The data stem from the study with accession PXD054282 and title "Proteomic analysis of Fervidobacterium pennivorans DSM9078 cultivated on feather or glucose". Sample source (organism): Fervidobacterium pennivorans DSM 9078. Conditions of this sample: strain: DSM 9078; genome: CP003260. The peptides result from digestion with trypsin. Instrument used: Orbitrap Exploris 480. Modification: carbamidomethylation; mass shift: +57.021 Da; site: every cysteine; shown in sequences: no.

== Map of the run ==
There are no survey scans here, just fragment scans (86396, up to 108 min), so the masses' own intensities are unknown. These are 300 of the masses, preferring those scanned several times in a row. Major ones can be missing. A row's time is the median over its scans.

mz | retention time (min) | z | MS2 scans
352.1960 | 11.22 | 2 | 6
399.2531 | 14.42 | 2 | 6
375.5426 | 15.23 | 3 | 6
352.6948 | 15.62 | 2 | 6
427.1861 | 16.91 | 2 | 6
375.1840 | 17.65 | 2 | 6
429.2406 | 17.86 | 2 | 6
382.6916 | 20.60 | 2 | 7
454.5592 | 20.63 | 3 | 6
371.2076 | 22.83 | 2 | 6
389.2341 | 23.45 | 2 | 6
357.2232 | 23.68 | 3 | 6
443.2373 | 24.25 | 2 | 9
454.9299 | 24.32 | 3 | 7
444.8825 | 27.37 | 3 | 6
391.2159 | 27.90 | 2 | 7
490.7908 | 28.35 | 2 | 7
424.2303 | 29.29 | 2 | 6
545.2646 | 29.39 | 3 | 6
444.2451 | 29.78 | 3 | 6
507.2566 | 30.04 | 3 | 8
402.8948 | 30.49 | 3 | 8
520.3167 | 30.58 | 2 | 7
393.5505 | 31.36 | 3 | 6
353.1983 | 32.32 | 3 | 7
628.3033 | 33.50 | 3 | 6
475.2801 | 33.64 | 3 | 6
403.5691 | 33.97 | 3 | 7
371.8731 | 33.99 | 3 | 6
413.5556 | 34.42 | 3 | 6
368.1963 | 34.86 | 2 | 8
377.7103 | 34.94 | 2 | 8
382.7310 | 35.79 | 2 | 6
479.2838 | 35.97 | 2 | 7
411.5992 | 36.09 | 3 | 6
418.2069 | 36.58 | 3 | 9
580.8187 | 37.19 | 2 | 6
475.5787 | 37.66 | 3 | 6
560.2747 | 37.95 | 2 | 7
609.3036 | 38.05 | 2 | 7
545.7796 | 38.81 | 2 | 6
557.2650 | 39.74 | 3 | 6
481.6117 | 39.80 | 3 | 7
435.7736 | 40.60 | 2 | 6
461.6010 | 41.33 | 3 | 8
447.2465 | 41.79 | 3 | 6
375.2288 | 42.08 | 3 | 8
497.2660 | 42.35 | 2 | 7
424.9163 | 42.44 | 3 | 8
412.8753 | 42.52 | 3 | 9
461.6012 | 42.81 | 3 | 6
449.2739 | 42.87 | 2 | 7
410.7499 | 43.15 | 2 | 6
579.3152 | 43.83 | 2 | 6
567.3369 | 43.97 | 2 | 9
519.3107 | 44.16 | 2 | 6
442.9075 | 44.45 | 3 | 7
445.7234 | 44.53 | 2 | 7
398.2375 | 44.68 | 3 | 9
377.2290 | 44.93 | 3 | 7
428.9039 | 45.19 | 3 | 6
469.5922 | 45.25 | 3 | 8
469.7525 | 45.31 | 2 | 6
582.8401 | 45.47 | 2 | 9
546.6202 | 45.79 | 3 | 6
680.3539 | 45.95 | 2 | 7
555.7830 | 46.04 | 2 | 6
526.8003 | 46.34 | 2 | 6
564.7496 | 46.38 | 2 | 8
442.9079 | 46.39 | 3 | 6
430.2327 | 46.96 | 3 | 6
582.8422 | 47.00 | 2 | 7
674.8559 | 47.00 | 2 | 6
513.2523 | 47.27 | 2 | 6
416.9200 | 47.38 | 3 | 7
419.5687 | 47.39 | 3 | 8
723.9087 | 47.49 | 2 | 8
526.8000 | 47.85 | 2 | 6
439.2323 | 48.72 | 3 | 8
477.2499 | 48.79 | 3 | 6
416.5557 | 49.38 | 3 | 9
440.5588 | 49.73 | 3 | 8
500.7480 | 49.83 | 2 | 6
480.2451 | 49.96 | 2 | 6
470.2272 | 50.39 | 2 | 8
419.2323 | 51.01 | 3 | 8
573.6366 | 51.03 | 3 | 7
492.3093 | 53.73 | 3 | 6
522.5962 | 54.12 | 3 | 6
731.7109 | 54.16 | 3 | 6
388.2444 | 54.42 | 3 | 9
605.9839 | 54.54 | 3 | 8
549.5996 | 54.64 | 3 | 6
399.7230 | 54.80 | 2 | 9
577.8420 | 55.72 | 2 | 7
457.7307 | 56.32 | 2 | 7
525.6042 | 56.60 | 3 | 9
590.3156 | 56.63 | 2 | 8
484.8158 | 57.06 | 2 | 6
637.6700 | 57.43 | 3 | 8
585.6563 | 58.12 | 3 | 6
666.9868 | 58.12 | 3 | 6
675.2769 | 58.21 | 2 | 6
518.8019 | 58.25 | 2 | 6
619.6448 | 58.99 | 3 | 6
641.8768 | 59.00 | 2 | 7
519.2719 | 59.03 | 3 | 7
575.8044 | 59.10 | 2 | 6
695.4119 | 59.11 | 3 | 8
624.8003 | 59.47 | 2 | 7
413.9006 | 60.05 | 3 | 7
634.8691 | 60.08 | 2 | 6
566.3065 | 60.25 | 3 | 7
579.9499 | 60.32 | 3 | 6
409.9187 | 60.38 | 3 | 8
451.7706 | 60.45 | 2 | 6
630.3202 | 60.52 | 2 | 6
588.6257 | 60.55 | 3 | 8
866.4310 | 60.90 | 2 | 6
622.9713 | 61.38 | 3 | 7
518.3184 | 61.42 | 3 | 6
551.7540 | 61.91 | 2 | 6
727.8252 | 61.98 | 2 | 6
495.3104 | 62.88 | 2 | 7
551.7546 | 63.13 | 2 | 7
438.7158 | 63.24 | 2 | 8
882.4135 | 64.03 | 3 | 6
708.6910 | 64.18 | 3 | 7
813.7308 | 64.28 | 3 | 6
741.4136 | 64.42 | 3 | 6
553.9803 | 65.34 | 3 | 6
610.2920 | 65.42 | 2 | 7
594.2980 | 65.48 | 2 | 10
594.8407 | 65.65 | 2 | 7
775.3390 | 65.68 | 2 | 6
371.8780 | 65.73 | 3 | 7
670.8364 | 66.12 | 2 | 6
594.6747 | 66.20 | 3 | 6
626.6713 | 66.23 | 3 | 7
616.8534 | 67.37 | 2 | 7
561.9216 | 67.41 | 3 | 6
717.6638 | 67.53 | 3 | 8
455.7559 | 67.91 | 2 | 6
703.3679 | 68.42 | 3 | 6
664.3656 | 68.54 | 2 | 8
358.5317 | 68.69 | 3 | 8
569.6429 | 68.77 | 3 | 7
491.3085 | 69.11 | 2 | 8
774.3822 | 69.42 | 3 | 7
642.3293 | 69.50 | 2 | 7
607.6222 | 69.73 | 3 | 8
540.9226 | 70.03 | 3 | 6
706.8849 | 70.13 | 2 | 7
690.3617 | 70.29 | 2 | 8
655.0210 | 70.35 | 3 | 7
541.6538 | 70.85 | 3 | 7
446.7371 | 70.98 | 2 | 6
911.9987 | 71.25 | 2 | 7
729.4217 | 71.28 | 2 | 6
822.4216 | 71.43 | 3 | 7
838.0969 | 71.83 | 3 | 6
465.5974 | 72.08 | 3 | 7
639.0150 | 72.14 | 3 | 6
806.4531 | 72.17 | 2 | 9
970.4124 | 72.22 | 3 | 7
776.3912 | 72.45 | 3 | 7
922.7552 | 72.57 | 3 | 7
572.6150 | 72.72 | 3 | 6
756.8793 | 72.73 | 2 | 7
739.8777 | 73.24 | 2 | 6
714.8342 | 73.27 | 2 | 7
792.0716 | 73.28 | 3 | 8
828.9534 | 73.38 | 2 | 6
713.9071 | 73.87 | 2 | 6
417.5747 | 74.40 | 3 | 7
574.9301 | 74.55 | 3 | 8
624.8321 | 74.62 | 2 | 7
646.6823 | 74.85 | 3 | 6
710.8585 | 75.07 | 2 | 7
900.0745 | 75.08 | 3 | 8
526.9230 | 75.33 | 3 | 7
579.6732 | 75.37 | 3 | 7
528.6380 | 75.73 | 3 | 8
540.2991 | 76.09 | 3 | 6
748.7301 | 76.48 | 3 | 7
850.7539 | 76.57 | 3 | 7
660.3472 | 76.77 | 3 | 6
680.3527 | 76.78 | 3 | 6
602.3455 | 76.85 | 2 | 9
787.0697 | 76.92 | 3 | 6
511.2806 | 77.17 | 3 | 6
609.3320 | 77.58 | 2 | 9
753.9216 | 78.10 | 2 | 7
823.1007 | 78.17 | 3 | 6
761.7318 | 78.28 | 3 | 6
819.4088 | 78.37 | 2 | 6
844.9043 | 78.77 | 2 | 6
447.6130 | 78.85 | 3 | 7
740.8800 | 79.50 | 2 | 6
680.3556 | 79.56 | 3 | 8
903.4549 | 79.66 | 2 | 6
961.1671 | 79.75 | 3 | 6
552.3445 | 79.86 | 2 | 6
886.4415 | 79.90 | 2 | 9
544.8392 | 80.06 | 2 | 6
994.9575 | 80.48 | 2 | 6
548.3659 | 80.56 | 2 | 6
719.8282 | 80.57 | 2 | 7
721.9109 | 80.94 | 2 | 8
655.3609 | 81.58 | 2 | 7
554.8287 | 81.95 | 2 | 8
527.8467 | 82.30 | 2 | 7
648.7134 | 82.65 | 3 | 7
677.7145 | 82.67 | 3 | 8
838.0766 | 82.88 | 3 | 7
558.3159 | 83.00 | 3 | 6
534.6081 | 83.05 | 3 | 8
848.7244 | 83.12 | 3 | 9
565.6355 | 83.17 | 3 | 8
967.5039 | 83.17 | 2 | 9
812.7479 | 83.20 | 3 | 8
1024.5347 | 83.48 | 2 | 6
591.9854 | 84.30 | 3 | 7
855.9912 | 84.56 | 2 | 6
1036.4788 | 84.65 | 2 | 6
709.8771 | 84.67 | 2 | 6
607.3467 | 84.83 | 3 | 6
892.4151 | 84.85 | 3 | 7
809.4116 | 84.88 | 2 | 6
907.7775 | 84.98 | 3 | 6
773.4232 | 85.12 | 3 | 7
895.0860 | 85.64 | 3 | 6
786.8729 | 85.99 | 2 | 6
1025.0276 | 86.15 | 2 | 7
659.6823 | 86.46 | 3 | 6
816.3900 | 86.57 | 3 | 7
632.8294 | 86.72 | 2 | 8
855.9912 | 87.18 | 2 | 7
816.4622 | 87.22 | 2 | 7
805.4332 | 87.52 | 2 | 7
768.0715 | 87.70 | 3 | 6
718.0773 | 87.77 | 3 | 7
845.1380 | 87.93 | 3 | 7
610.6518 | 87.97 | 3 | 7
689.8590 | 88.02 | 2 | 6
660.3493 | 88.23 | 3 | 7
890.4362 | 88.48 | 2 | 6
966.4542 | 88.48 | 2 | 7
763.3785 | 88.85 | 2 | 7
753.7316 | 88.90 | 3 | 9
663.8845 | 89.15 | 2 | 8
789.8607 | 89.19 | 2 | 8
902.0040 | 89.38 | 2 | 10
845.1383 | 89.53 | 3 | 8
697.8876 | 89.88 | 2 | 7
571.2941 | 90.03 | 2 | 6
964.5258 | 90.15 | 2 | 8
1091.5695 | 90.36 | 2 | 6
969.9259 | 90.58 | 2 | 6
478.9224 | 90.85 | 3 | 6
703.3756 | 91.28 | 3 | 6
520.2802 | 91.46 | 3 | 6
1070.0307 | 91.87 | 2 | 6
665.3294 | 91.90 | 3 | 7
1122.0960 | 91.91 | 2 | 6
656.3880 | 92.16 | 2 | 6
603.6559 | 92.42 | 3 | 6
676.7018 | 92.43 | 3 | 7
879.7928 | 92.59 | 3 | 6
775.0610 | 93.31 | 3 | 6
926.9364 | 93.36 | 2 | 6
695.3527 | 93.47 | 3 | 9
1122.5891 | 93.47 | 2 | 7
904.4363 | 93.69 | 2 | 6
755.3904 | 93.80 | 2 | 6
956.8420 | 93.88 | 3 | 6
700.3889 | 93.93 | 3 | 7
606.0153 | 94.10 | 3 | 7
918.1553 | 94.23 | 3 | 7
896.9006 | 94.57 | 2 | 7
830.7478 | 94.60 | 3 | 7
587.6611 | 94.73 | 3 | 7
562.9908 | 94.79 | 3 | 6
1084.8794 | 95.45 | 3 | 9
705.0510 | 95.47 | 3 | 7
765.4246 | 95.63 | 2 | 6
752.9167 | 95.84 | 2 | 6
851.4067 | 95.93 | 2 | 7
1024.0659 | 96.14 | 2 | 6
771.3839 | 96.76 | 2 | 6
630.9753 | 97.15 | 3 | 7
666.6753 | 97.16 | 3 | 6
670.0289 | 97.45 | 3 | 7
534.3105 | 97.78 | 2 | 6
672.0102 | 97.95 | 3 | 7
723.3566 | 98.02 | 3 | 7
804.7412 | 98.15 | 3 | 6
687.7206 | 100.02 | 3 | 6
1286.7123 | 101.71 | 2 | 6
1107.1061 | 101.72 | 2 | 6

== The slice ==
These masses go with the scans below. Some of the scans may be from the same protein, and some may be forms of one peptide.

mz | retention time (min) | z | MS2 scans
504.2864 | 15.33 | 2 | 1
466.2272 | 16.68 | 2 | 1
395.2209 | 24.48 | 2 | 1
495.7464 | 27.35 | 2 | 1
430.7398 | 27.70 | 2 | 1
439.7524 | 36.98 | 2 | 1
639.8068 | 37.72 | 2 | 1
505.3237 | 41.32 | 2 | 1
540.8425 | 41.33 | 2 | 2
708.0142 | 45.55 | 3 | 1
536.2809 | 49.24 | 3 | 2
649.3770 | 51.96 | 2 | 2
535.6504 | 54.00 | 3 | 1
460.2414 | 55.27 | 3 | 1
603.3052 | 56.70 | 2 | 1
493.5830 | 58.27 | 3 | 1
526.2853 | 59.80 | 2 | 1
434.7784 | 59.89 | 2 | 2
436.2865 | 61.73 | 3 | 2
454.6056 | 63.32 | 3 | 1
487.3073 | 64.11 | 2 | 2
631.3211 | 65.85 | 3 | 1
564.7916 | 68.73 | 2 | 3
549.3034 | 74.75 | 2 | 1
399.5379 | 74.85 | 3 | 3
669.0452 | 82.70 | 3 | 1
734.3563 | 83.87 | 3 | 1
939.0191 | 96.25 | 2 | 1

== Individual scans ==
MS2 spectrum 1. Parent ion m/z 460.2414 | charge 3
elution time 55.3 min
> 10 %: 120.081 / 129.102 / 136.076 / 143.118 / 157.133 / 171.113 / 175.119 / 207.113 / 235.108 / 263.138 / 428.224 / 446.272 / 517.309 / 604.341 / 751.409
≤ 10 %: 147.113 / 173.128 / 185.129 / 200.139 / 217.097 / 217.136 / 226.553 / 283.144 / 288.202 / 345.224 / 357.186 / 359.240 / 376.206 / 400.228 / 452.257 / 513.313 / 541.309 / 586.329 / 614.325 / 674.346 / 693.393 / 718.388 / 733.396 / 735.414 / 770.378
Matched peaks:
263.138	y2 +PF
357.186	b3 +RAE
428.224	b4 +A
541.309	b5 +I
770.378	b7 +ND
400.228	a4
513.313	a5
120.081	immonium F
Call: RAEAINDFAKPF
Probability correct: 0.70

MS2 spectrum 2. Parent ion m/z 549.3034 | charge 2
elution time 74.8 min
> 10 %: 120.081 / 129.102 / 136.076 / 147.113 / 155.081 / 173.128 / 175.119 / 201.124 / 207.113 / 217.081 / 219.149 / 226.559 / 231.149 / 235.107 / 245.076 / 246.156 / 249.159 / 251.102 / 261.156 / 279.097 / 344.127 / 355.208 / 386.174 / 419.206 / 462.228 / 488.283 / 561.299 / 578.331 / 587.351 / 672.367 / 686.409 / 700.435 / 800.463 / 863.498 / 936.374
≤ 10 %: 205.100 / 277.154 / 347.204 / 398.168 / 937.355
Matched peaks:
175.119	y1 +R
246.156	y2 +A
488.283	y4 +LE
587.351	y5 +V
700.435	y6 +I
863.498	y7 +Y
235.107	b2 +SF
398.168	b3 +Y
207.113	a2
249.159	internal YI-CO
277.154	internal YI
120.081	immonium F
136.076	immonium Y
Call: SFYIVLEAR
Probability correct: 0.99

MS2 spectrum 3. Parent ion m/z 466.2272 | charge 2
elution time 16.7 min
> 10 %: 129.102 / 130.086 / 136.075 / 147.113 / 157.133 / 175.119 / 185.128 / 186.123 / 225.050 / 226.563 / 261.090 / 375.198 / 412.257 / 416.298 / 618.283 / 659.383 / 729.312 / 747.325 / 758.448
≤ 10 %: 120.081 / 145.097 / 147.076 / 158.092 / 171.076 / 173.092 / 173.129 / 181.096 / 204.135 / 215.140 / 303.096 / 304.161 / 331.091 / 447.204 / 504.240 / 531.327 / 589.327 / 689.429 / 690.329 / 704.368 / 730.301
Matched peaks:
175.119	y1 +R
304.161	y2 +E
375.198	y3 +A
504.240	y4 +E
618.283	y5 +N
747.325	y6 +E
185.128	b2 +AL
158.092	y1-NH3
729.312	y6-H2O
730.301	y6-NH3
157.133	a2
Call: ALENEAER
Probability correct: 0.99
Another precursor seems to contribute: ATVQDLRK (2+), giving y1 147.113, b2 173.092, y3 416.298, y4 531.327, y5 659.383, y6 758.448

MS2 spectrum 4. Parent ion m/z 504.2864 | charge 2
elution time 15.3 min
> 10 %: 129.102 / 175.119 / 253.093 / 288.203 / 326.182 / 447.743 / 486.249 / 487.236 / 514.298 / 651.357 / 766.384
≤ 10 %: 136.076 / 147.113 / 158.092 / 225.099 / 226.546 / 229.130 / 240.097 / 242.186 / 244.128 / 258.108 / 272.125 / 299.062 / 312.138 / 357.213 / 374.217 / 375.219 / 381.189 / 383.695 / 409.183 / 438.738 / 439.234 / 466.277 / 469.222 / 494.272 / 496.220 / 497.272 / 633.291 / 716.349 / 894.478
Matched peaks:
175.119	y1 +R
288.203	y2 +L
514.298	y4 +PE
651.357	y5 +H
326.182	y5(2+)
766.384	y6 +D
383.695	y6(2+)
894.478	y7 +K
447.743	y7(2+)
242.186	b2 +IK
357.213	b3 +D
494.272	b4 +H
158.092	y1-NH3
497.272	y4-NH3
438.738	y7-H2O(2+)
439.234	y7-NH3(2+)
466.277	a4
225.099	internal DH-CO
244.128	internal KD
253.093	internal DH
381.189	internal KDH
Call: IKDHPELR
Probability correct: 0.99

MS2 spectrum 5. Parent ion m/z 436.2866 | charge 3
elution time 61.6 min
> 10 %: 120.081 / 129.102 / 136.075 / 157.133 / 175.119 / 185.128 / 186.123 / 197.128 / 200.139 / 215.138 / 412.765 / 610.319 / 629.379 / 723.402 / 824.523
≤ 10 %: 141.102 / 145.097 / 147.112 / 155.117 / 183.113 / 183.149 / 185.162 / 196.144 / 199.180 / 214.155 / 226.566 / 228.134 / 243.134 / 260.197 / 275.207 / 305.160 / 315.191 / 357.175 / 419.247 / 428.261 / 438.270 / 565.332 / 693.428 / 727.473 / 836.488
Matched peaks:
260.197	y2 +KL
727.473	y7
824.523	y8 +P
412.765	y8(2+)
185.128	b2 +IA
157.133	a2
565.332	internal PPIGTV
Call: IALGKPPIGTVKL
Probability correct: 0.80

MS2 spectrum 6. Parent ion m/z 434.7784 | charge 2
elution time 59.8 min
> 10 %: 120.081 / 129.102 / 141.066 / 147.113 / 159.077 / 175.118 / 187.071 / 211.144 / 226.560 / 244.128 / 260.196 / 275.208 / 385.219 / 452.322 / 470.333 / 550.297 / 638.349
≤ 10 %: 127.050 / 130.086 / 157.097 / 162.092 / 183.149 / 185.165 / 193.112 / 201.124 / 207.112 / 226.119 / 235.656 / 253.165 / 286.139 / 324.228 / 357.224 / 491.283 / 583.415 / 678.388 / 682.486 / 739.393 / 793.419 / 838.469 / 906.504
Matched peaks:
147.113	y1 +K
260.196	y2 +I
470.333	y4 +PL
583.415	y5 +I
682.486	y6 +V
187.071	b2 +GE
286.139	b3 +V
129.102	y1-H2O
130.086	y1-NH3
452.322	y4-H2O
159.077	a2
324.228	internal IPL
Call: GEVIPLIK
Probability correct: 0.99

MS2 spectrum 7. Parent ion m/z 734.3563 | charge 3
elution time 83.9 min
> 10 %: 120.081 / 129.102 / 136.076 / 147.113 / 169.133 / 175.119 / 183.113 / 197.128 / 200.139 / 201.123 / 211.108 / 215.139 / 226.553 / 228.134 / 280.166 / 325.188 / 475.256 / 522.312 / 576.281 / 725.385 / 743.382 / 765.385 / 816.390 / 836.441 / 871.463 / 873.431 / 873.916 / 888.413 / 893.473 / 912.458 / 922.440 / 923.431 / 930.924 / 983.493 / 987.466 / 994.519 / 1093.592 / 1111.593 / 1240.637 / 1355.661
Matched peaks:
175.119	y1 +R
765.385	y6
912.458	y7 +F
983.493	y8 +A
1111.593	y9 +K
1240.637	y10 +E
1355.661	y11 +D
816.390	y13(2+) +FE
930.924	y15(2+) +DN
987.466	y16(2+) +L
228.134	b2 +LN
211.108	b2-NH3
200.139	a2
183.113	internal SI-H2O
201.123	internal SI
120.081	immonium F
Call: LNLDNFEDEKAFNEFSIR
Probability correct: 0.99

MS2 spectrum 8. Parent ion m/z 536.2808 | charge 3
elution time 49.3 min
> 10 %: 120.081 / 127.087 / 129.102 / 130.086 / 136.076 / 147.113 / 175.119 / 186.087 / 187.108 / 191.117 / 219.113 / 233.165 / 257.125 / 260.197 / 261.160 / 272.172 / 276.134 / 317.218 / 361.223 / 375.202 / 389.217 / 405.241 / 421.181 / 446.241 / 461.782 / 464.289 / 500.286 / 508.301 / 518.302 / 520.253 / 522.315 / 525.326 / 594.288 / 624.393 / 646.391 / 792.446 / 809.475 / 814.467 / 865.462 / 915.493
Matched peaks:
147.113	y1 +K
646.391	y5
129.102	y1-H2O
130.086	y1-NH3
Call: MNVKDEMLTELRK
Probability correct: 0.60
Alternative assignments: RELERLYEEEIK 0.05

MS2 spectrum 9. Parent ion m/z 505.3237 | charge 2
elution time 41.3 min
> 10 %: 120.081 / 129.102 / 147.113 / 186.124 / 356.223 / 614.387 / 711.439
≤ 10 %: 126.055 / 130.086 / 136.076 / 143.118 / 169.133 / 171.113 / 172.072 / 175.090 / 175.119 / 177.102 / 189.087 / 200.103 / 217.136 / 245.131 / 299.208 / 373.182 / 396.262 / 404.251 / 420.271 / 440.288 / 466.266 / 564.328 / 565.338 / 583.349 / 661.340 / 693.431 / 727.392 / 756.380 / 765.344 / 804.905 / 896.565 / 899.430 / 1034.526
Matched peaks:
147.113	y1 +K
404.251	y4 +GTV
614.387	y6 +PI
711.439	y7 +P
356.223	y7(2+)
420.271	y8(2+) +K
896.565	y9 +G
171.113	b2 +LG
299.208	b3 +K
396.262	b4 +P
129.102	y1-H2O
130.086	y1-NH3
693.431	y7-H2O
143.118	a2
186.124	internal GK
466.266	internal PPIGT
565.338	internal PPIGTV
Call: LGKPPIGTVK
Probability correct: 0.99

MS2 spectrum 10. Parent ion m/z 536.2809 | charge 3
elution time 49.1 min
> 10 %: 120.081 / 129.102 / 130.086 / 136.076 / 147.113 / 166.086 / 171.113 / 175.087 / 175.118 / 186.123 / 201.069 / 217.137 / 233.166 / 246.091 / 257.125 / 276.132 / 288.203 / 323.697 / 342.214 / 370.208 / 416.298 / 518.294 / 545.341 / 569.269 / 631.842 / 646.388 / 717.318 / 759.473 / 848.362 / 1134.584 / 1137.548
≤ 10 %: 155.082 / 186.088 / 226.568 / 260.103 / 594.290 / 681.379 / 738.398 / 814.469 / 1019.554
Matched peaks:
147.113	y1 +K
416.298	y3 +LR
545.341	y4 +E
646.388	y5 +T
323.697	y5(2+)
759.473	y6 +L
1019.554	y8 +EM
1134.584	y9 +D
631.842	y10(2+) +K
681.379	y11(2+) +V
738.398	y12(2+) +N
246.091	b2 +MN
717.318	b6
848.362	b7 +M
129.102	y1-H2O
130.086	y1-NH3
342.214	internal NVK
Call: MNVKDEMLTELRK
Probability correct: 0.99

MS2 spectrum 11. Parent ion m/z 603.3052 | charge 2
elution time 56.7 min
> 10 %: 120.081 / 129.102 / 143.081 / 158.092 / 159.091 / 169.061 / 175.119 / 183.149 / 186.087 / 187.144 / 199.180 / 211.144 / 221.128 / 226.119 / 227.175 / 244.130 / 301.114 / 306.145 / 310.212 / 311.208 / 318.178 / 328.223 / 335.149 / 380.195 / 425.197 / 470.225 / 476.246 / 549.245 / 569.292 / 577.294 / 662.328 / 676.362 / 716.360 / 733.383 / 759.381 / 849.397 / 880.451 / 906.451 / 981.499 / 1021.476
Matched peaks:
849.397	y7
425.197	y7(2+)
143.081	b2 +AA
244.130	b3 +T
569.292	b6 +LPD
226.119	b3-H2O
120.081	immonium F
Call: AATLPDEKVFD
Probability correct: 0.55

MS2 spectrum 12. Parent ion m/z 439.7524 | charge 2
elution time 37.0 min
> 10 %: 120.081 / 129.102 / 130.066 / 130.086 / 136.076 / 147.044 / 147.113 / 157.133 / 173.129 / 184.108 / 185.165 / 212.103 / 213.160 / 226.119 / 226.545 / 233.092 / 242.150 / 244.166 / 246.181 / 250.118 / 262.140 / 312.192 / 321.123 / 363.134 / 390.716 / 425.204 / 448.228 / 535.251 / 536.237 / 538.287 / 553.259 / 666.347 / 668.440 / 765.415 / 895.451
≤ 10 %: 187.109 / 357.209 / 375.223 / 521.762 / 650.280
Matched peaks:
147.113	y1 +K
262.140	y2 +D
425.204	y3 +Y
553.259	y4 +Q
666.347	y5 +I
765.415	y6 +V
213.160	b2 +LV
129.102	y1-H2O
130.086	y1-NH3
535.251	y4-H2O
536.237	y4-NH3
185.165	a2
242.150	internal IQ
136.076	immonium Y
Call: LVIQYDK
Probability correct: 0.99

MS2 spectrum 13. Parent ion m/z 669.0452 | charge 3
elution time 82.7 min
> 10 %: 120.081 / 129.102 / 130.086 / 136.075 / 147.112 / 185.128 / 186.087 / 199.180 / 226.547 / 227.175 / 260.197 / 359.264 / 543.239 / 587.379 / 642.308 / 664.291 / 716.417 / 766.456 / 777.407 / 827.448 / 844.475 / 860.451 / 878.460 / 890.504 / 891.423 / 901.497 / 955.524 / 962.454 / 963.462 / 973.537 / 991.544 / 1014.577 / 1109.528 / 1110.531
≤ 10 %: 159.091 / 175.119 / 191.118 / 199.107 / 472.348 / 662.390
Matched peaks:
147.112	y1 +K
260.197	y2 +I
359.264	y3 +V
472.348	y4 +I
587.379	y5 +D
716.417	y6 +E
844.475	y7 +Q
901.497	y8 +G
1014.577	y9 +I
662.390	b6
777.407	b7 +D
878.460	b8 +T
991.544	b9 +L
129.102	y1-H2O
130.086	y1-NH3
827.448	y7-NH3
860.451	b8-H2O
973.537	b9-H2O
186.087	internal GQ
199.180	internal LI-CO
227.175	internal LI
136.075	immonium Y
Call: KYGLTVDTLIGQEDIVIK
Probability correct: 0.99

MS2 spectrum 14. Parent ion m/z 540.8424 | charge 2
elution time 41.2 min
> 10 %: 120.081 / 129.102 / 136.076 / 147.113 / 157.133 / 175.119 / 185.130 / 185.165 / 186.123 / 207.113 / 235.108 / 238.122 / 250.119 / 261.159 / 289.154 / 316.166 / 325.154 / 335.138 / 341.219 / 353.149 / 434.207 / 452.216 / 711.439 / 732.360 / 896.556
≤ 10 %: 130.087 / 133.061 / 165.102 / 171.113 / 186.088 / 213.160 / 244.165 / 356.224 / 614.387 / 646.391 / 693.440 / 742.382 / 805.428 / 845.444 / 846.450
Relative to scan 9, this peptide measures about 71.04 Da heavier. The peaks in common include scan 9's y1, y6, y7, y7(2+) and y9.
Matched peaks:
147.113	y1 +K
614.387	y6
711.439	y7 +P
356.224	y7(2+)
896.556	y9 +GK
185.130	b2 +AL
129.102	y1-H2O
130.087	y1-NH3
157.133	a2
Call: ALGKPPIGTVK
Probability correct: 0.85

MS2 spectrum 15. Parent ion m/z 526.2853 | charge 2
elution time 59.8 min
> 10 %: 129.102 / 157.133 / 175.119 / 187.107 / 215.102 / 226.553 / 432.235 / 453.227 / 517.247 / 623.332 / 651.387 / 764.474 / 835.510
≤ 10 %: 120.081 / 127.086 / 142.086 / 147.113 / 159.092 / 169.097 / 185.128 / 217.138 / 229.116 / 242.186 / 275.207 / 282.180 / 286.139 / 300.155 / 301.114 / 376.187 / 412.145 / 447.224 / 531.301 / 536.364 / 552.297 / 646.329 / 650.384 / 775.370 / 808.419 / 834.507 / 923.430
Matched peaks:
147.113	y1 +K
229.116	b2 +LD
300.155	b3 +A
129.102	y1-H2O
Call: LDASYILEK
Probability correct: 0.30

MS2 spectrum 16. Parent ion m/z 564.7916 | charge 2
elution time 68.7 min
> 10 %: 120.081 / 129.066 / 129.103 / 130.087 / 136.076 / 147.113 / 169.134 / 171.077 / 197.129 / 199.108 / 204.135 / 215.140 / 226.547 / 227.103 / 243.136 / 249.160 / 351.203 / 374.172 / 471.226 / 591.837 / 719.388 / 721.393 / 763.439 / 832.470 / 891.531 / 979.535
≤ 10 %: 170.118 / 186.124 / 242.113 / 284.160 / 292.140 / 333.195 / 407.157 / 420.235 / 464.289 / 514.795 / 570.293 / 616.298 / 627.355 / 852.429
Matched peaks: -
Call: not identified

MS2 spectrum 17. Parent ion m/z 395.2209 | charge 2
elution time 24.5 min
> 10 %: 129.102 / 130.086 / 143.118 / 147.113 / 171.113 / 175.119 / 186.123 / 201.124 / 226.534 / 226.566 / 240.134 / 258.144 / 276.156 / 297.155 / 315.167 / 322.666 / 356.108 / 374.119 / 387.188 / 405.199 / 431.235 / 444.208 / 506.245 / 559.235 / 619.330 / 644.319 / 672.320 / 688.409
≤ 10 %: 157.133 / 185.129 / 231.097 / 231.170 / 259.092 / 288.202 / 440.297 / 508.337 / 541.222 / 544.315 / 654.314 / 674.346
Matched peaks:
147.113	y1 +K
276.156	y2 +E
405.199	y3 +E
506.245	y4 +T
619.330	y5 +I
171.113	b2 +GL
129.102	y1-H2O
130.086	y1-NH3
258.144	y2-H2O
387.188	y3-H2O
143.118	a2
Call: GLITEEK
Probability correct: 0.95

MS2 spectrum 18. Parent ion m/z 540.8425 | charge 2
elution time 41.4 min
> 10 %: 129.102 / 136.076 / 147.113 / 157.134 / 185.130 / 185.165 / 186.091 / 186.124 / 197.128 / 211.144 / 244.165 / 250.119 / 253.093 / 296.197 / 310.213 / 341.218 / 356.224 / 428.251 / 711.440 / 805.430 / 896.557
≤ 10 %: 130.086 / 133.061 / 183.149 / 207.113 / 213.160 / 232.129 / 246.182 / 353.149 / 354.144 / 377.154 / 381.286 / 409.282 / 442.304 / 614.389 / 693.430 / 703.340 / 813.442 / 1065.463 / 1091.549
Same precursor as scan 14 and at about the same time. The peaks in common include that scan's b2, y1, y6, y7, y7(2+) and y9.
Matched peaks:
147.113	y1 +K
246.182	y2 +V
614.389	y6
711.440	y7 +P
356.224	y7(2+)
896.557	y9 +GK
185.130	b2 +AL
129.102	y1-H2O
130.086	y1-NH3
693.430	y7-H2O
157.134	a2
Call: ALGKPPIGTVK
Probability correct: 0.99

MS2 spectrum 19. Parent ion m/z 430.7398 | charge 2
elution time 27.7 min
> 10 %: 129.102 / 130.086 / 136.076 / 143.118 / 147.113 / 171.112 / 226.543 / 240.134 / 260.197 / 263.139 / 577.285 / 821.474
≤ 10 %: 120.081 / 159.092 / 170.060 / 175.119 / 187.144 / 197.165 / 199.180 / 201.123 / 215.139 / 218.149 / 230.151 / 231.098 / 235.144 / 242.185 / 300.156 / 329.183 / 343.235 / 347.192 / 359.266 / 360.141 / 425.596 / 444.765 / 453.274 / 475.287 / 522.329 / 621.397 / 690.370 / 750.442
Compared with scan 17, this peptide measures about 71.04 Da heavier. Shared peaks include that scan's b2. Shifted by that mass: scan 17's y1 to 218.149 (y2 here), y2 to 347.192 (y3 here), y4 to 577.285 (y5 here), y5 to 690.370 (y6 here).
Matched peaks:
218.149	y2 +KA
347.192	y3 +E
577.285	y5 +TE
690.370	y6 +I
171.112	b2 +GL
201.123	y2-NH3
329.183	y3-H2O
143.118	a2
Call: GLITEEKA
Probability correct: 0.95

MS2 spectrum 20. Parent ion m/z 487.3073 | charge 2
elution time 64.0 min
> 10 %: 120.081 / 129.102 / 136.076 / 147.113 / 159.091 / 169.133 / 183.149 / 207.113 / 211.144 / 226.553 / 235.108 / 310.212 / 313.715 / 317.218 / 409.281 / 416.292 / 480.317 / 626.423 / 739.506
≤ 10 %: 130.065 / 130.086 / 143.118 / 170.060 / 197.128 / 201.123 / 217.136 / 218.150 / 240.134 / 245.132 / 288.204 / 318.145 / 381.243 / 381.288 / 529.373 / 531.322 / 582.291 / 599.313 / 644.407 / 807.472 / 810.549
Matched peaks:
147.113	y1 +K
218.150	y2 +A
317.218	y3 +V
529.373	y5 +IV
626.423	y6 +P
313.715	y6(2+)
739.506	y7 +I
810.549	y8 +A
235.108	b2 +YA
129.102	y1-H2O
130.086	y1-NH3
201.123	y2-NH3
207.113	a2
183.149	internal IP-CO
211.144	internal IP
310.212	internal PIV
409.281	internal PIVV
480.317	internal PIVVA
136.076	immonium Y
Call: YAIPIVVAK
Probability correct: 0.99

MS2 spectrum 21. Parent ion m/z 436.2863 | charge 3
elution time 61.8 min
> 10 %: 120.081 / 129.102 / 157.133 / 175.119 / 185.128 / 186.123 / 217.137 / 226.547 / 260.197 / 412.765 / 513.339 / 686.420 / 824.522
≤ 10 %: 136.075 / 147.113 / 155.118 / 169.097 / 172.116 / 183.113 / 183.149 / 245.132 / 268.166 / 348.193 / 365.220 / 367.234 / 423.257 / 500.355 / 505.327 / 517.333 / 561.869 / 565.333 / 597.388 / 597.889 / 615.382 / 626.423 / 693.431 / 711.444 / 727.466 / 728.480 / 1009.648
Matched peaks:
260.197	y2 +KL
517.333	y5 +GTV
727.466	y7 +PI
824.522	y8 +P
412.765	y8(2+)
1009.648	y10 +GK
505.327	y10(2+)
561.869	y11(2+) +L
597.388	y12(2+) +A
185.128	b2 +IA
157.133	a2
268.166	internal PIG
365.220	internal PPIG
565.333	internal PPIGTV
597.889	y12(2+)+i
Call: IALGKPPIGTVKL
Probability correct: 0.99

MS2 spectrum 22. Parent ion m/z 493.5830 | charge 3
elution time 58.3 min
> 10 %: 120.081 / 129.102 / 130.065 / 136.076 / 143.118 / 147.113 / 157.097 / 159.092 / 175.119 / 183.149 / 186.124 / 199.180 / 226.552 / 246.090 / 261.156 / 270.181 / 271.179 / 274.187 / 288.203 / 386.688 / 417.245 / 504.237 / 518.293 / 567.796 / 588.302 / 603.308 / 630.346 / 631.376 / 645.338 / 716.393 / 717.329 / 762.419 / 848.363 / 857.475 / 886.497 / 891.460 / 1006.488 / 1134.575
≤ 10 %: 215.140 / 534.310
Relative to scan 10, this peptide measures about 128.09 Da lighter. Shared peaks include scan 10's b2, b6 and b7. Moved by the same mass: that scan's y3 to 288.203 (y2 here), y4 to 417.245 (y3 here), y5 to 518.293 (y4 here), y6 to 631.376 (y5 here), y8 to 891.460 (y7 here).
Matched peaks:
175.119	y1 +R
288.203	y2 +L
417.245	y3 +E
518.293	y4 +T
631.376	y5 +L
762.419	y6 +M
891.460	y7 +E
1006.488	y8 +D
1134.575	y9 +K
567.796	y9(2+)
246.090	b2 +MN
717.329	b6
848.363	b7 +M
271.179	y2-NH3
215.140	internal LT
Call: MNVKDEMLTELR
Probability correct: 0.99
Another precursor seems to contribute: VGLLVDDVR (2+), giving b2 157.097, b3 270.181, y2 274.187, y4 504.237, y5 603.308, y6 716.393, y8 886.497

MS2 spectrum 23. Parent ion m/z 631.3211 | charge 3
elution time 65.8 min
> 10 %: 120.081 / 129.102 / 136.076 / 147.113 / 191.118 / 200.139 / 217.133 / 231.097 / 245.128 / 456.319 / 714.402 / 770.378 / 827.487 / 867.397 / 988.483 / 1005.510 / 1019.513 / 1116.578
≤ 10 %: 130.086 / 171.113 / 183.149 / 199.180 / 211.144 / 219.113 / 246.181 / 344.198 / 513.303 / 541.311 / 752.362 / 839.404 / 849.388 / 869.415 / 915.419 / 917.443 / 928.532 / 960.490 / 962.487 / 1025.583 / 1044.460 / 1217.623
Matched peaks:
231.097	y2 +PD
541.311	b5
770.378	b7 +ND
917.443	b8 +F
988.483	b9 +A
1116.578	b10 +K
752.362	b7-H2O
960.490	a9
344.198	internal PFV
120.081	immonium F
Call: RAEAINDFAKPFVTTPD
Probability correct: 0.85

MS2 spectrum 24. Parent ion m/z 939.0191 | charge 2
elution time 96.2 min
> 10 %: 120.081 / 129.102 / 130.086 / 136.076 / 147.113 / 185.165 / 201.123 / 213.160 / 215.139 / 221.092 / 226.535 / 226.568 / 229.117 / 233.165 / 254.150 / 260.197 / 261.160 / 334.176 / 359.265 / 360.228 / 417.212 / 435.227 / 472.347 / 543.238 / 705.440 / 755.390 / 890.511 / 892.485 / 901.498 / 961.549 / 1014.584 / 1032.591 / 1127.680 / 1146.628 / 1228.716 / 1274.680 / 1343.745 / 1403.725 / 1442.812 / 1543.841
Relative to scan 13, the neutral mass is about 128.09 Da lighter. Recurring here: scan 13's y1, y2, y3, y4, y8 and y9.
Matched peaks:
147.113	y1 +K
260.197	y2 +I
359.265	y3 +V
472.347	y4 +I
901.498	y8
1014.584	y9 +I
1228.716	y11 +TL
1343.745	y12 +D
1442.812	y13 +V
221.092	b2 +YG
334.176	b3 +L
435.227	b4 +T
129.102	y1-H2O
130.086	y1-NH3
417.212	b4-H2O
201.123	internal TV
215.139	internal LT
229.117	internal DI
136.076	immonium Y
Call: YGLTVDTLIGQEDIVIK
Probability correct: 0.99
Another precursor seems to contribute: VIFLEQNAAGQFANLIK (2+), giving b2 213.160, b3 360.228, y8 890.511, y9 961.549, y11 1146.628, y12 1274.680, y13 1403.725

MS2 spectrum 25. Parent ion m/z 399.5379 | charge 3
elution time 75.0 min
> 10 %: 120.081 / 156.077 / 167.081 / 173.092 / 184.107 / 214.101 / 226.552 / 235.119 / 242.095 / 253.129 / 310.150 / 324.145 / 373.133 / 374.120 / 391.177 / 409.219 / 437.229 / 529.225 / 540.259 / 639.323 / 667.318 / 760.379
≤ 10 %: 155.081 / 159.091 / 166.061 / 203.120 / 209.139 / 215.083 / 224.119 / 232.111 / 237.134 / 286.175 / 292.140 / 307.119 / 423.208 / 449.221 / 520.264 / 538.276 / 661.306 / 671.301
Matched peaks:
156.077	y1 +H
253.129	y2 +P
661.306	y5 +FNF
760.379	y6 +V
449.221	y7(2+) +H
437.229	b3 +LWH
235.119	y2-H2O
120.081	immonium F
159.091	immonium W
Call: LWHVFNFPH
Probability correct: 0.99

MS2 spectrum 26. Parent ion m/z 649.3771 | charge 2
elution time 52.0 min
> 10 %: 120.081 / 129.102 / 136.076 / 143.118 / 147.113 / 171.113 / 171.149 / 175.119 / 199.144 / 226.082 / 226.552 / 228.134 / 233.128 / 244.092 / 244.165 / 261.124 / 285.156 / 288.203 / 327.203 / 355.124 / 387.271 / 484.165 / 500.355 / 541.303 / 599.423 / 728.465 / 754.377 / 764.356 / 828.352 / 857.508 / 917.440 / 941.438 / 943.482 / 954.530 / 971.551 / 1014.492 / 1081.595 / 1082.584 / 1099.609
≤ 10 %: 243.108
Matched peaks:
175.119	y1 +R
288.203	y2 +I
387.271	y3 +V
500.355	y4 +I
599.423	y5 +V
728.465	y6 +E
857.508	y7 +E
971.551	y8 +N
1099.609	y9 +Q
199.144	b2 +VV
327.203	b3 +Q
954.530	y8-NH3
1081.595	y9-H2O
1082.584	y9-NH3
541.303	y9-H2O(2+)
171.149	a2
226.082	internal NE-H2O
228.134	internal VQ
243.108	internal QN
244.092	internal NE
Call: VVQNEEVIVIR
Probability correct: 0.99

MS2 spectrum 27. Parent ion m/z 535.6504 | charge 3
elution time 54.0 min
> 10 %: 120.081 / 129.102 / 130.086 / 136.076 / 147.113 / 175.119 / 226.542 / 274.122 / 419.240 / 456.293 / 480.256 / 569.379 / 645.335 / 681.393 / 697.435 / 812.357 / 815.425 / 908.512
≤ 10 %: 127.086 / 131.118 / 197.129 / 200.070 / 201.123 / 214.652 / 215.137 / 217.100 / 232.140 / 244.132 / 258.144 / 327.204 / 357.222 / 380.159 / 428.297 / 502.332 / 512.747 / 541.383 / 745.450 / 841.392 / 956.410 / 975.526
Matched peaks:
147.113	y1 +K
502.332	y4 +LLE
745.450	y6 +DK
908.512	y7 +Y
681.393	y11(2+)
357.222	b3 +SRL
456.293	b4 +V
569.379	b5 +I
697.435	b6 +Q
975.526	b8 +YD
129.102	y1-H2O
130.086	y1-NH3
258.144	y2-H2O
428.297	a4
541.383	a5
136.076	immonium Y
Call: SRLVIQYDKLLEK
Probability correct: 0.99

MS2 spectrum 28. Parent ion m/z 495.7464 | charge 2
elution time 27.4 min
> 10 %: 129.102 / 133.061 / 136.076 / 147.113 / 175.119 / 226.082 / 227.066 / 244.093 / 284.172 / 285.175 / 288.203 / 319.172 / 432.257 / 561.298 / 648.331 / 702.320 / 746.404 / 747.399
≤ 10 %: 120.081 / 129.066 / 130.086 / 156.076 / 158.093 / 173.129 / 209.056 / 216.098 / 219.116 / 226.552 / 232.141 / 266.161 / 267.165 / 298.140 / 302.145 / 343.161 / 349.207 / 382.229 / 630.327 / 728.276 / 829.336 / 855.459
Matched peaks:
175.119	y1 +R
232.141	y2 +G
319.172	y3 +S
432.257	y4 +L
561.298	y5 +E
648.331	y6 +S
747.399	y7 +V
244.093	b2 +DQ
343.161	b3 +V
158.093	y1-NH3
302.145	y3-NH3
630.327	y6-H2O
226.082	b2-H2O
227.066	b2-NH3
216.098	a2
Call: DQVSELSGR
Probability correct: 0.99

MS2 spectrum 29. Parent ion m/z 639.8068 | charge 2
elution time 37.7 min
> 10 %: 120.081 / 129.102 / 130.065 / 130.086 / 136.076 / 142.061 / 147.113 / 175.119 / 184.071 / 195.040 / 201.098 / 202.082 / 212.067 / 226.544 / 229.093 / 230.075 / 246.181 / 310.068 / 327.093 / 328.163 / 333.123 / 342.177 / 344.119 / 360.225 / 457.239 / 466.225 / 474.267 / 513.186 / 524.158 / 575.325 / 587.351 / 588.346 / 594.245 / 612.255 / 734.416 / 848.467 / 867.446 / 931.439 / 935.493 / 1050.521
Matched peaks:
147.113	y1 +K
246.181	y2 +V
360.225	y3 +N
474.267	y4 +N
587.351	y5 +I
734.416	y6 +F
848.467	y7 +N
935.493	y8 +S
1050.521	y9 +D
229.093	b2 +NN
344.119	b3 +D
129.102	y1-H2O
130.086	y1-NH3
457.239	y4-NH3
212.067	b2-NH3
327.093	b3-NH3
201.098	a2
184.071	internal SN-H2O
202.082	internal SN
230.075	internal ND
328.163	internal NNV
342.177	internal INN
120.081	immonium F
Call: NNDSNFINNVK
Probability correct: 0.99

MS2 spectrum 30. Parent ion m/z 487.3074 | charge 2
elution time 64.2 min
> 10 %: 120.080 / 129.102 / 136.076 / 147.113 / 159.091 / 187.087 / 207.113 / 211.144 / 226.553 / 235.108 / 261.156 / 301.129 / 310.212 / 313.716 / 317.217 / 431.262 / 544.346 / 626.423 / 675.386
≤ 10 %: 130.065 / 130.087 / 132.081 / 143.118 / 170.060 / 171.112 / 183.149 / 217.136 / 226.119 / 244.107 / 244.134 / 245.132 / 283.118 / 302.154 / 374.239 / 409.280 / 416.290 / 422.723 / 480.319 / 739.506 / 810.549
Same precursor as scan 20 and at about the same time. Recurring here: that scan's b2, y1, y3, y6, y6(2+), y7 and y8.
Matched peaks:
147.113	y1 +K
317.217	y3 +VA
416.290	y4 +V
626.423	y6 +PI
313.716	y6(2+)
739.506	y7 +I
810.549	y8 +A
235.108	b2 +YA
129.102	y1-H2O
130.087	y1-NH3
207.113	a2
310.212	internal PIV
409.280	internal PIVV
480.319	internal PIVVA
136.076	immonium Y
Call: YAIPIVVAK
Probability correct: 0.99

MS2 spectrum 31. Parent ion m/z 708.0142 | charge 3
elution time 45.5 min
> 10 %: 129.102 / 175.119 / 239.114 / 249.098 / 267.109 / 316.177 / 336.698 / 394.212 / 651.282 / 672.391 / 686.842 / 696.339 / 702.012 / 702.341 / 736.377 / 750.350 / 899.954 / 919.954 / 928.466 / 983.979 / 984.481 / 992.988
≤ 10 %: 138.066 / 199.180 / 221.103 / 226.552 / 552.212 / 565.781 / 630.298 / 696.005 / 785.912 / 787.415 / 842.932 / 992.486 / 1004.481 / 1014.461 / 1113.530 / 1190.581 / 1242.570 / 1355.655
Matched peaks:
175.119	y1 +R
672.391	y6
336.698	y6(2+)
787.415	y7 +D
394.212	y7(2+)
565.781	y10(2+) +VED
630.298	y11(2+) +E
686.842	y12(2+) +I
736.377	y13(2+) +V
785.912	y14(2+) +V
842.932	y15(2+) +N
899.954	y16(2+) +N
928.466	y17(2+) +G
992.988	y18(2+) +E
267.109	b2 +HE
552.212	b5 +GNN
651.282	b6 +V
750.350	b7 +V
992.486	b9 +IE
1014.461	y9-NH3
1113.530	y10-NH3
1242.570	y11-NH3
1355.655	y12-NH3
919.954	y17-NH3(2+)
983.979	y18-H2O(2+)
984.481	y18-NH3(2+)
249.098	b2-H2O
239.114	a2
702.012	precursor-H2O(3+)
702.341	precursor-NH3(3+)
Call: HEGNNVVIEVEDDGRGLNR
Probability correct: 0.99

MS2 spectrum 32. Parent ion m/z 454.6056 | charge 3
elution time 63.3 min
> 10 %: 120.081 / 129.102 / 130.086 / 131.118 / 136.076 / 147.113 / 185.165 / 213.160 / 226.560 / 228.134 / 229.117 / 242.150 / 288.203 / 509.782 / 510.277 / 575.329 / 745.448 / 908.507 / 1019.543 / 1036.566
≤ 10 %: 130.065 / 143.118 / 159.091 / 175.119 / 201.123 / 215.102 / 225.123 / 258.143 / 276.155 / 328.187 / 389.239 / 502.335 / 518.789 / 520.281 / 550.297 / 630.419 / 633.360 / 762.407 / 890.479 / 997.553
Relative to scan 27, the neutral mass is about 243.13 Da lighter. Recurring here: that scan's y1, y6 and y7. Shifted by that mass: that scan's b4 to 213.160 (b2 here).
Matched peaks:
147.113	y1 +K
276.155	y2 +E
389.239	y3 +L
630.419	y5 +KL
745.448	y6 +D
908.507	y7 +Y
1036.566	y8 +Q
518.789	y8(2+)
575.329	y9(2+) +I
213.160	b2 +LV
129.102	y1-H2O
130.086	y1-NH3
258.143	y2-H2O
1019.543	y8-NH3
509.782	y8-H2O(2+)
510.277	y8-NH3(2+)
185.165	a2
242.150	internal IQ
136.076	immonium Y
Call: LVIQYDKLLEK
Probability correct: 0.99

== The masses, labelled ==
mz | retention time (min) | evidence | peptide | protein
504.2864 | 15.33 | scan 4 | IKDHPELR | ACT domain-containing protein (H9UAX7)
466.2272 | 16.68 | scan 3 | ALENEAER | Diguanylate cyclase (GGDEF) domain-containing protein (H9UE83)
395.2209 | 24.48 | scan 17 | GLITEEK | Chemotaxis protein CheA (H9UAS3)
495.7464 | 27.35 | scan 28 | DQVSELSGR | Chemotaxis protein CheA (H9UAS3)
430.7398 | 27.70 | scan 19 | GLITEEKA | Chemotaxis protein CheA (H9UAS3)
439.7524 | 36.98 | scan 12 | LVIQYDK | rpoZ
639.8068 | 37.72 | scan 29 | NNDSNFINNVK | Diguanylate cyclase (GGDEF) domain-containing protein (H9UE83)
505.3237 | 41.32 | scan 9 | LGKPPIGTVK | Chemotaxis protein CheA (H9UAS3)
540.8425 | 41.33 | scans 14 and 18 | ALGKPPIGTVK | Chemotaxis protein CheA (H9UAS3)
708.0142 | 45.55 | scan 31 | HEGNNVVIEVEDDGRGLNR | Chemotaxis protein CheA (H9UAS3)
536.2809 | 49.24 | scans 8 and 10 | MNVKDEMLTELRK | ACT domain-containing protein (H9UAX7)
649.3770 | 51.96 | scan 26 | VVQNEEVIVIR | Chemotaxis protein CheA (H9UAS3)
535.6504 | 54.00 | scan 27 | SRLVIQYDKLLEK | rpoZ
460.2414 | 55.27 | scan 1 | RAEAINDFAKPF (uncertain) | rpoZ, if the peptide is right
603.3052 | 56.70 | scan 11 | AATLPDEKVFD (uncertain) | Chemotaxis protein CheA (H9UAS3), if the peptide is right
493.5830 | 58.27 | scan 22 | MNVKDEMLTELR | ACT domain-containing protein (H9UAX7)
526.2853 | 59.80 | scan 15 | LDASYILEK (only a guess) | Diguanylate cyclase (GGDEF) domain-containing protein (H9UE83), if the peptide is right
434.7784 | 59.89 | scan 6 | GEVIPLIK | Chemotaxis protein CheA (H9UAS3)
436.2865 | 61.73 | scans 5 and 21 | IALGKPPIGTVKL | Chemotaxis protein CheA (H9UAS3)
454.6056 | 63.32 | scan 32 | LVIQYDKLLEK | rpoZ
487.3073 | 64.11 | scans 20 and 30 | YAIPIVVAK | rpoZ
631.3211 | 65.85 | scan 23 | RAEAINDFAKPFVTTPD | rpoZ
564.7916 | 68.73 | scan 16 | unlabelled | -
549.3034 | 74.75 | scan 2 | SFYIVLEAR | ACT domain-containing protein (H9UAX7)
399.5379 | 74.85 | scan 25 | LWHVFNFPH | Chemotaxis protein CheA (H9UAS3)
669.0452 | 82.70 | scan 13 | KYGLTVDTLIGQEDIVIK | Chemotaxis protein CheA (H9UAS3)
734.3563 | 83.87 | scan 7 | LNLDNFEDEKAFNEFSIR | Diguanylate cyclase (GGDEF) domain-containing protein (H9UE83)
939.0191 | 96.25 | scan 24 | YGLTVDTLIGQEDIVIK | Chemotaxis protein CheA (H9UAS3)

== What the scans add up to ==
- Scans 2, 4, 10 and 22: 4 peptides of ACT domain-containing protein (Ferpe_0532, H9UAX7). These scans cover residues 36-57 and 61-68 of its 110 residues. Scan 8 may belong here too.
- Scans 3, 7 and 29: 3 peptides of Diguanylate cyclase (GGDEF) domain-containing protein (Ferpe_1773, H9UE83). These scans cover residues 69-79, 341-358 and 404-411 of its 553 residues. Scan 15 may belong here too.
- Scans 6, 9, 13, 14, 17, 18, 19, 21, 24, 25, 26, 28 and 31: 12 peptides of Chemotaxis protein CheA (Ferpe_0477, H9UAS3). These scans cover residues 429-441, 445-463, 474-481, 502-510, 583-610 and 628-645 of its 681 residues. Scans 5 and 11 may belong here too.
- Scans 12, 20, 23, 27, 30 and 32: 5 peptides of DNA-directed RNA polymerase subunit omega (rpoZ, H9UER9). These scans cover residues 2-14 and 19-44 of its 76 residues. Scan 1 may belong here too.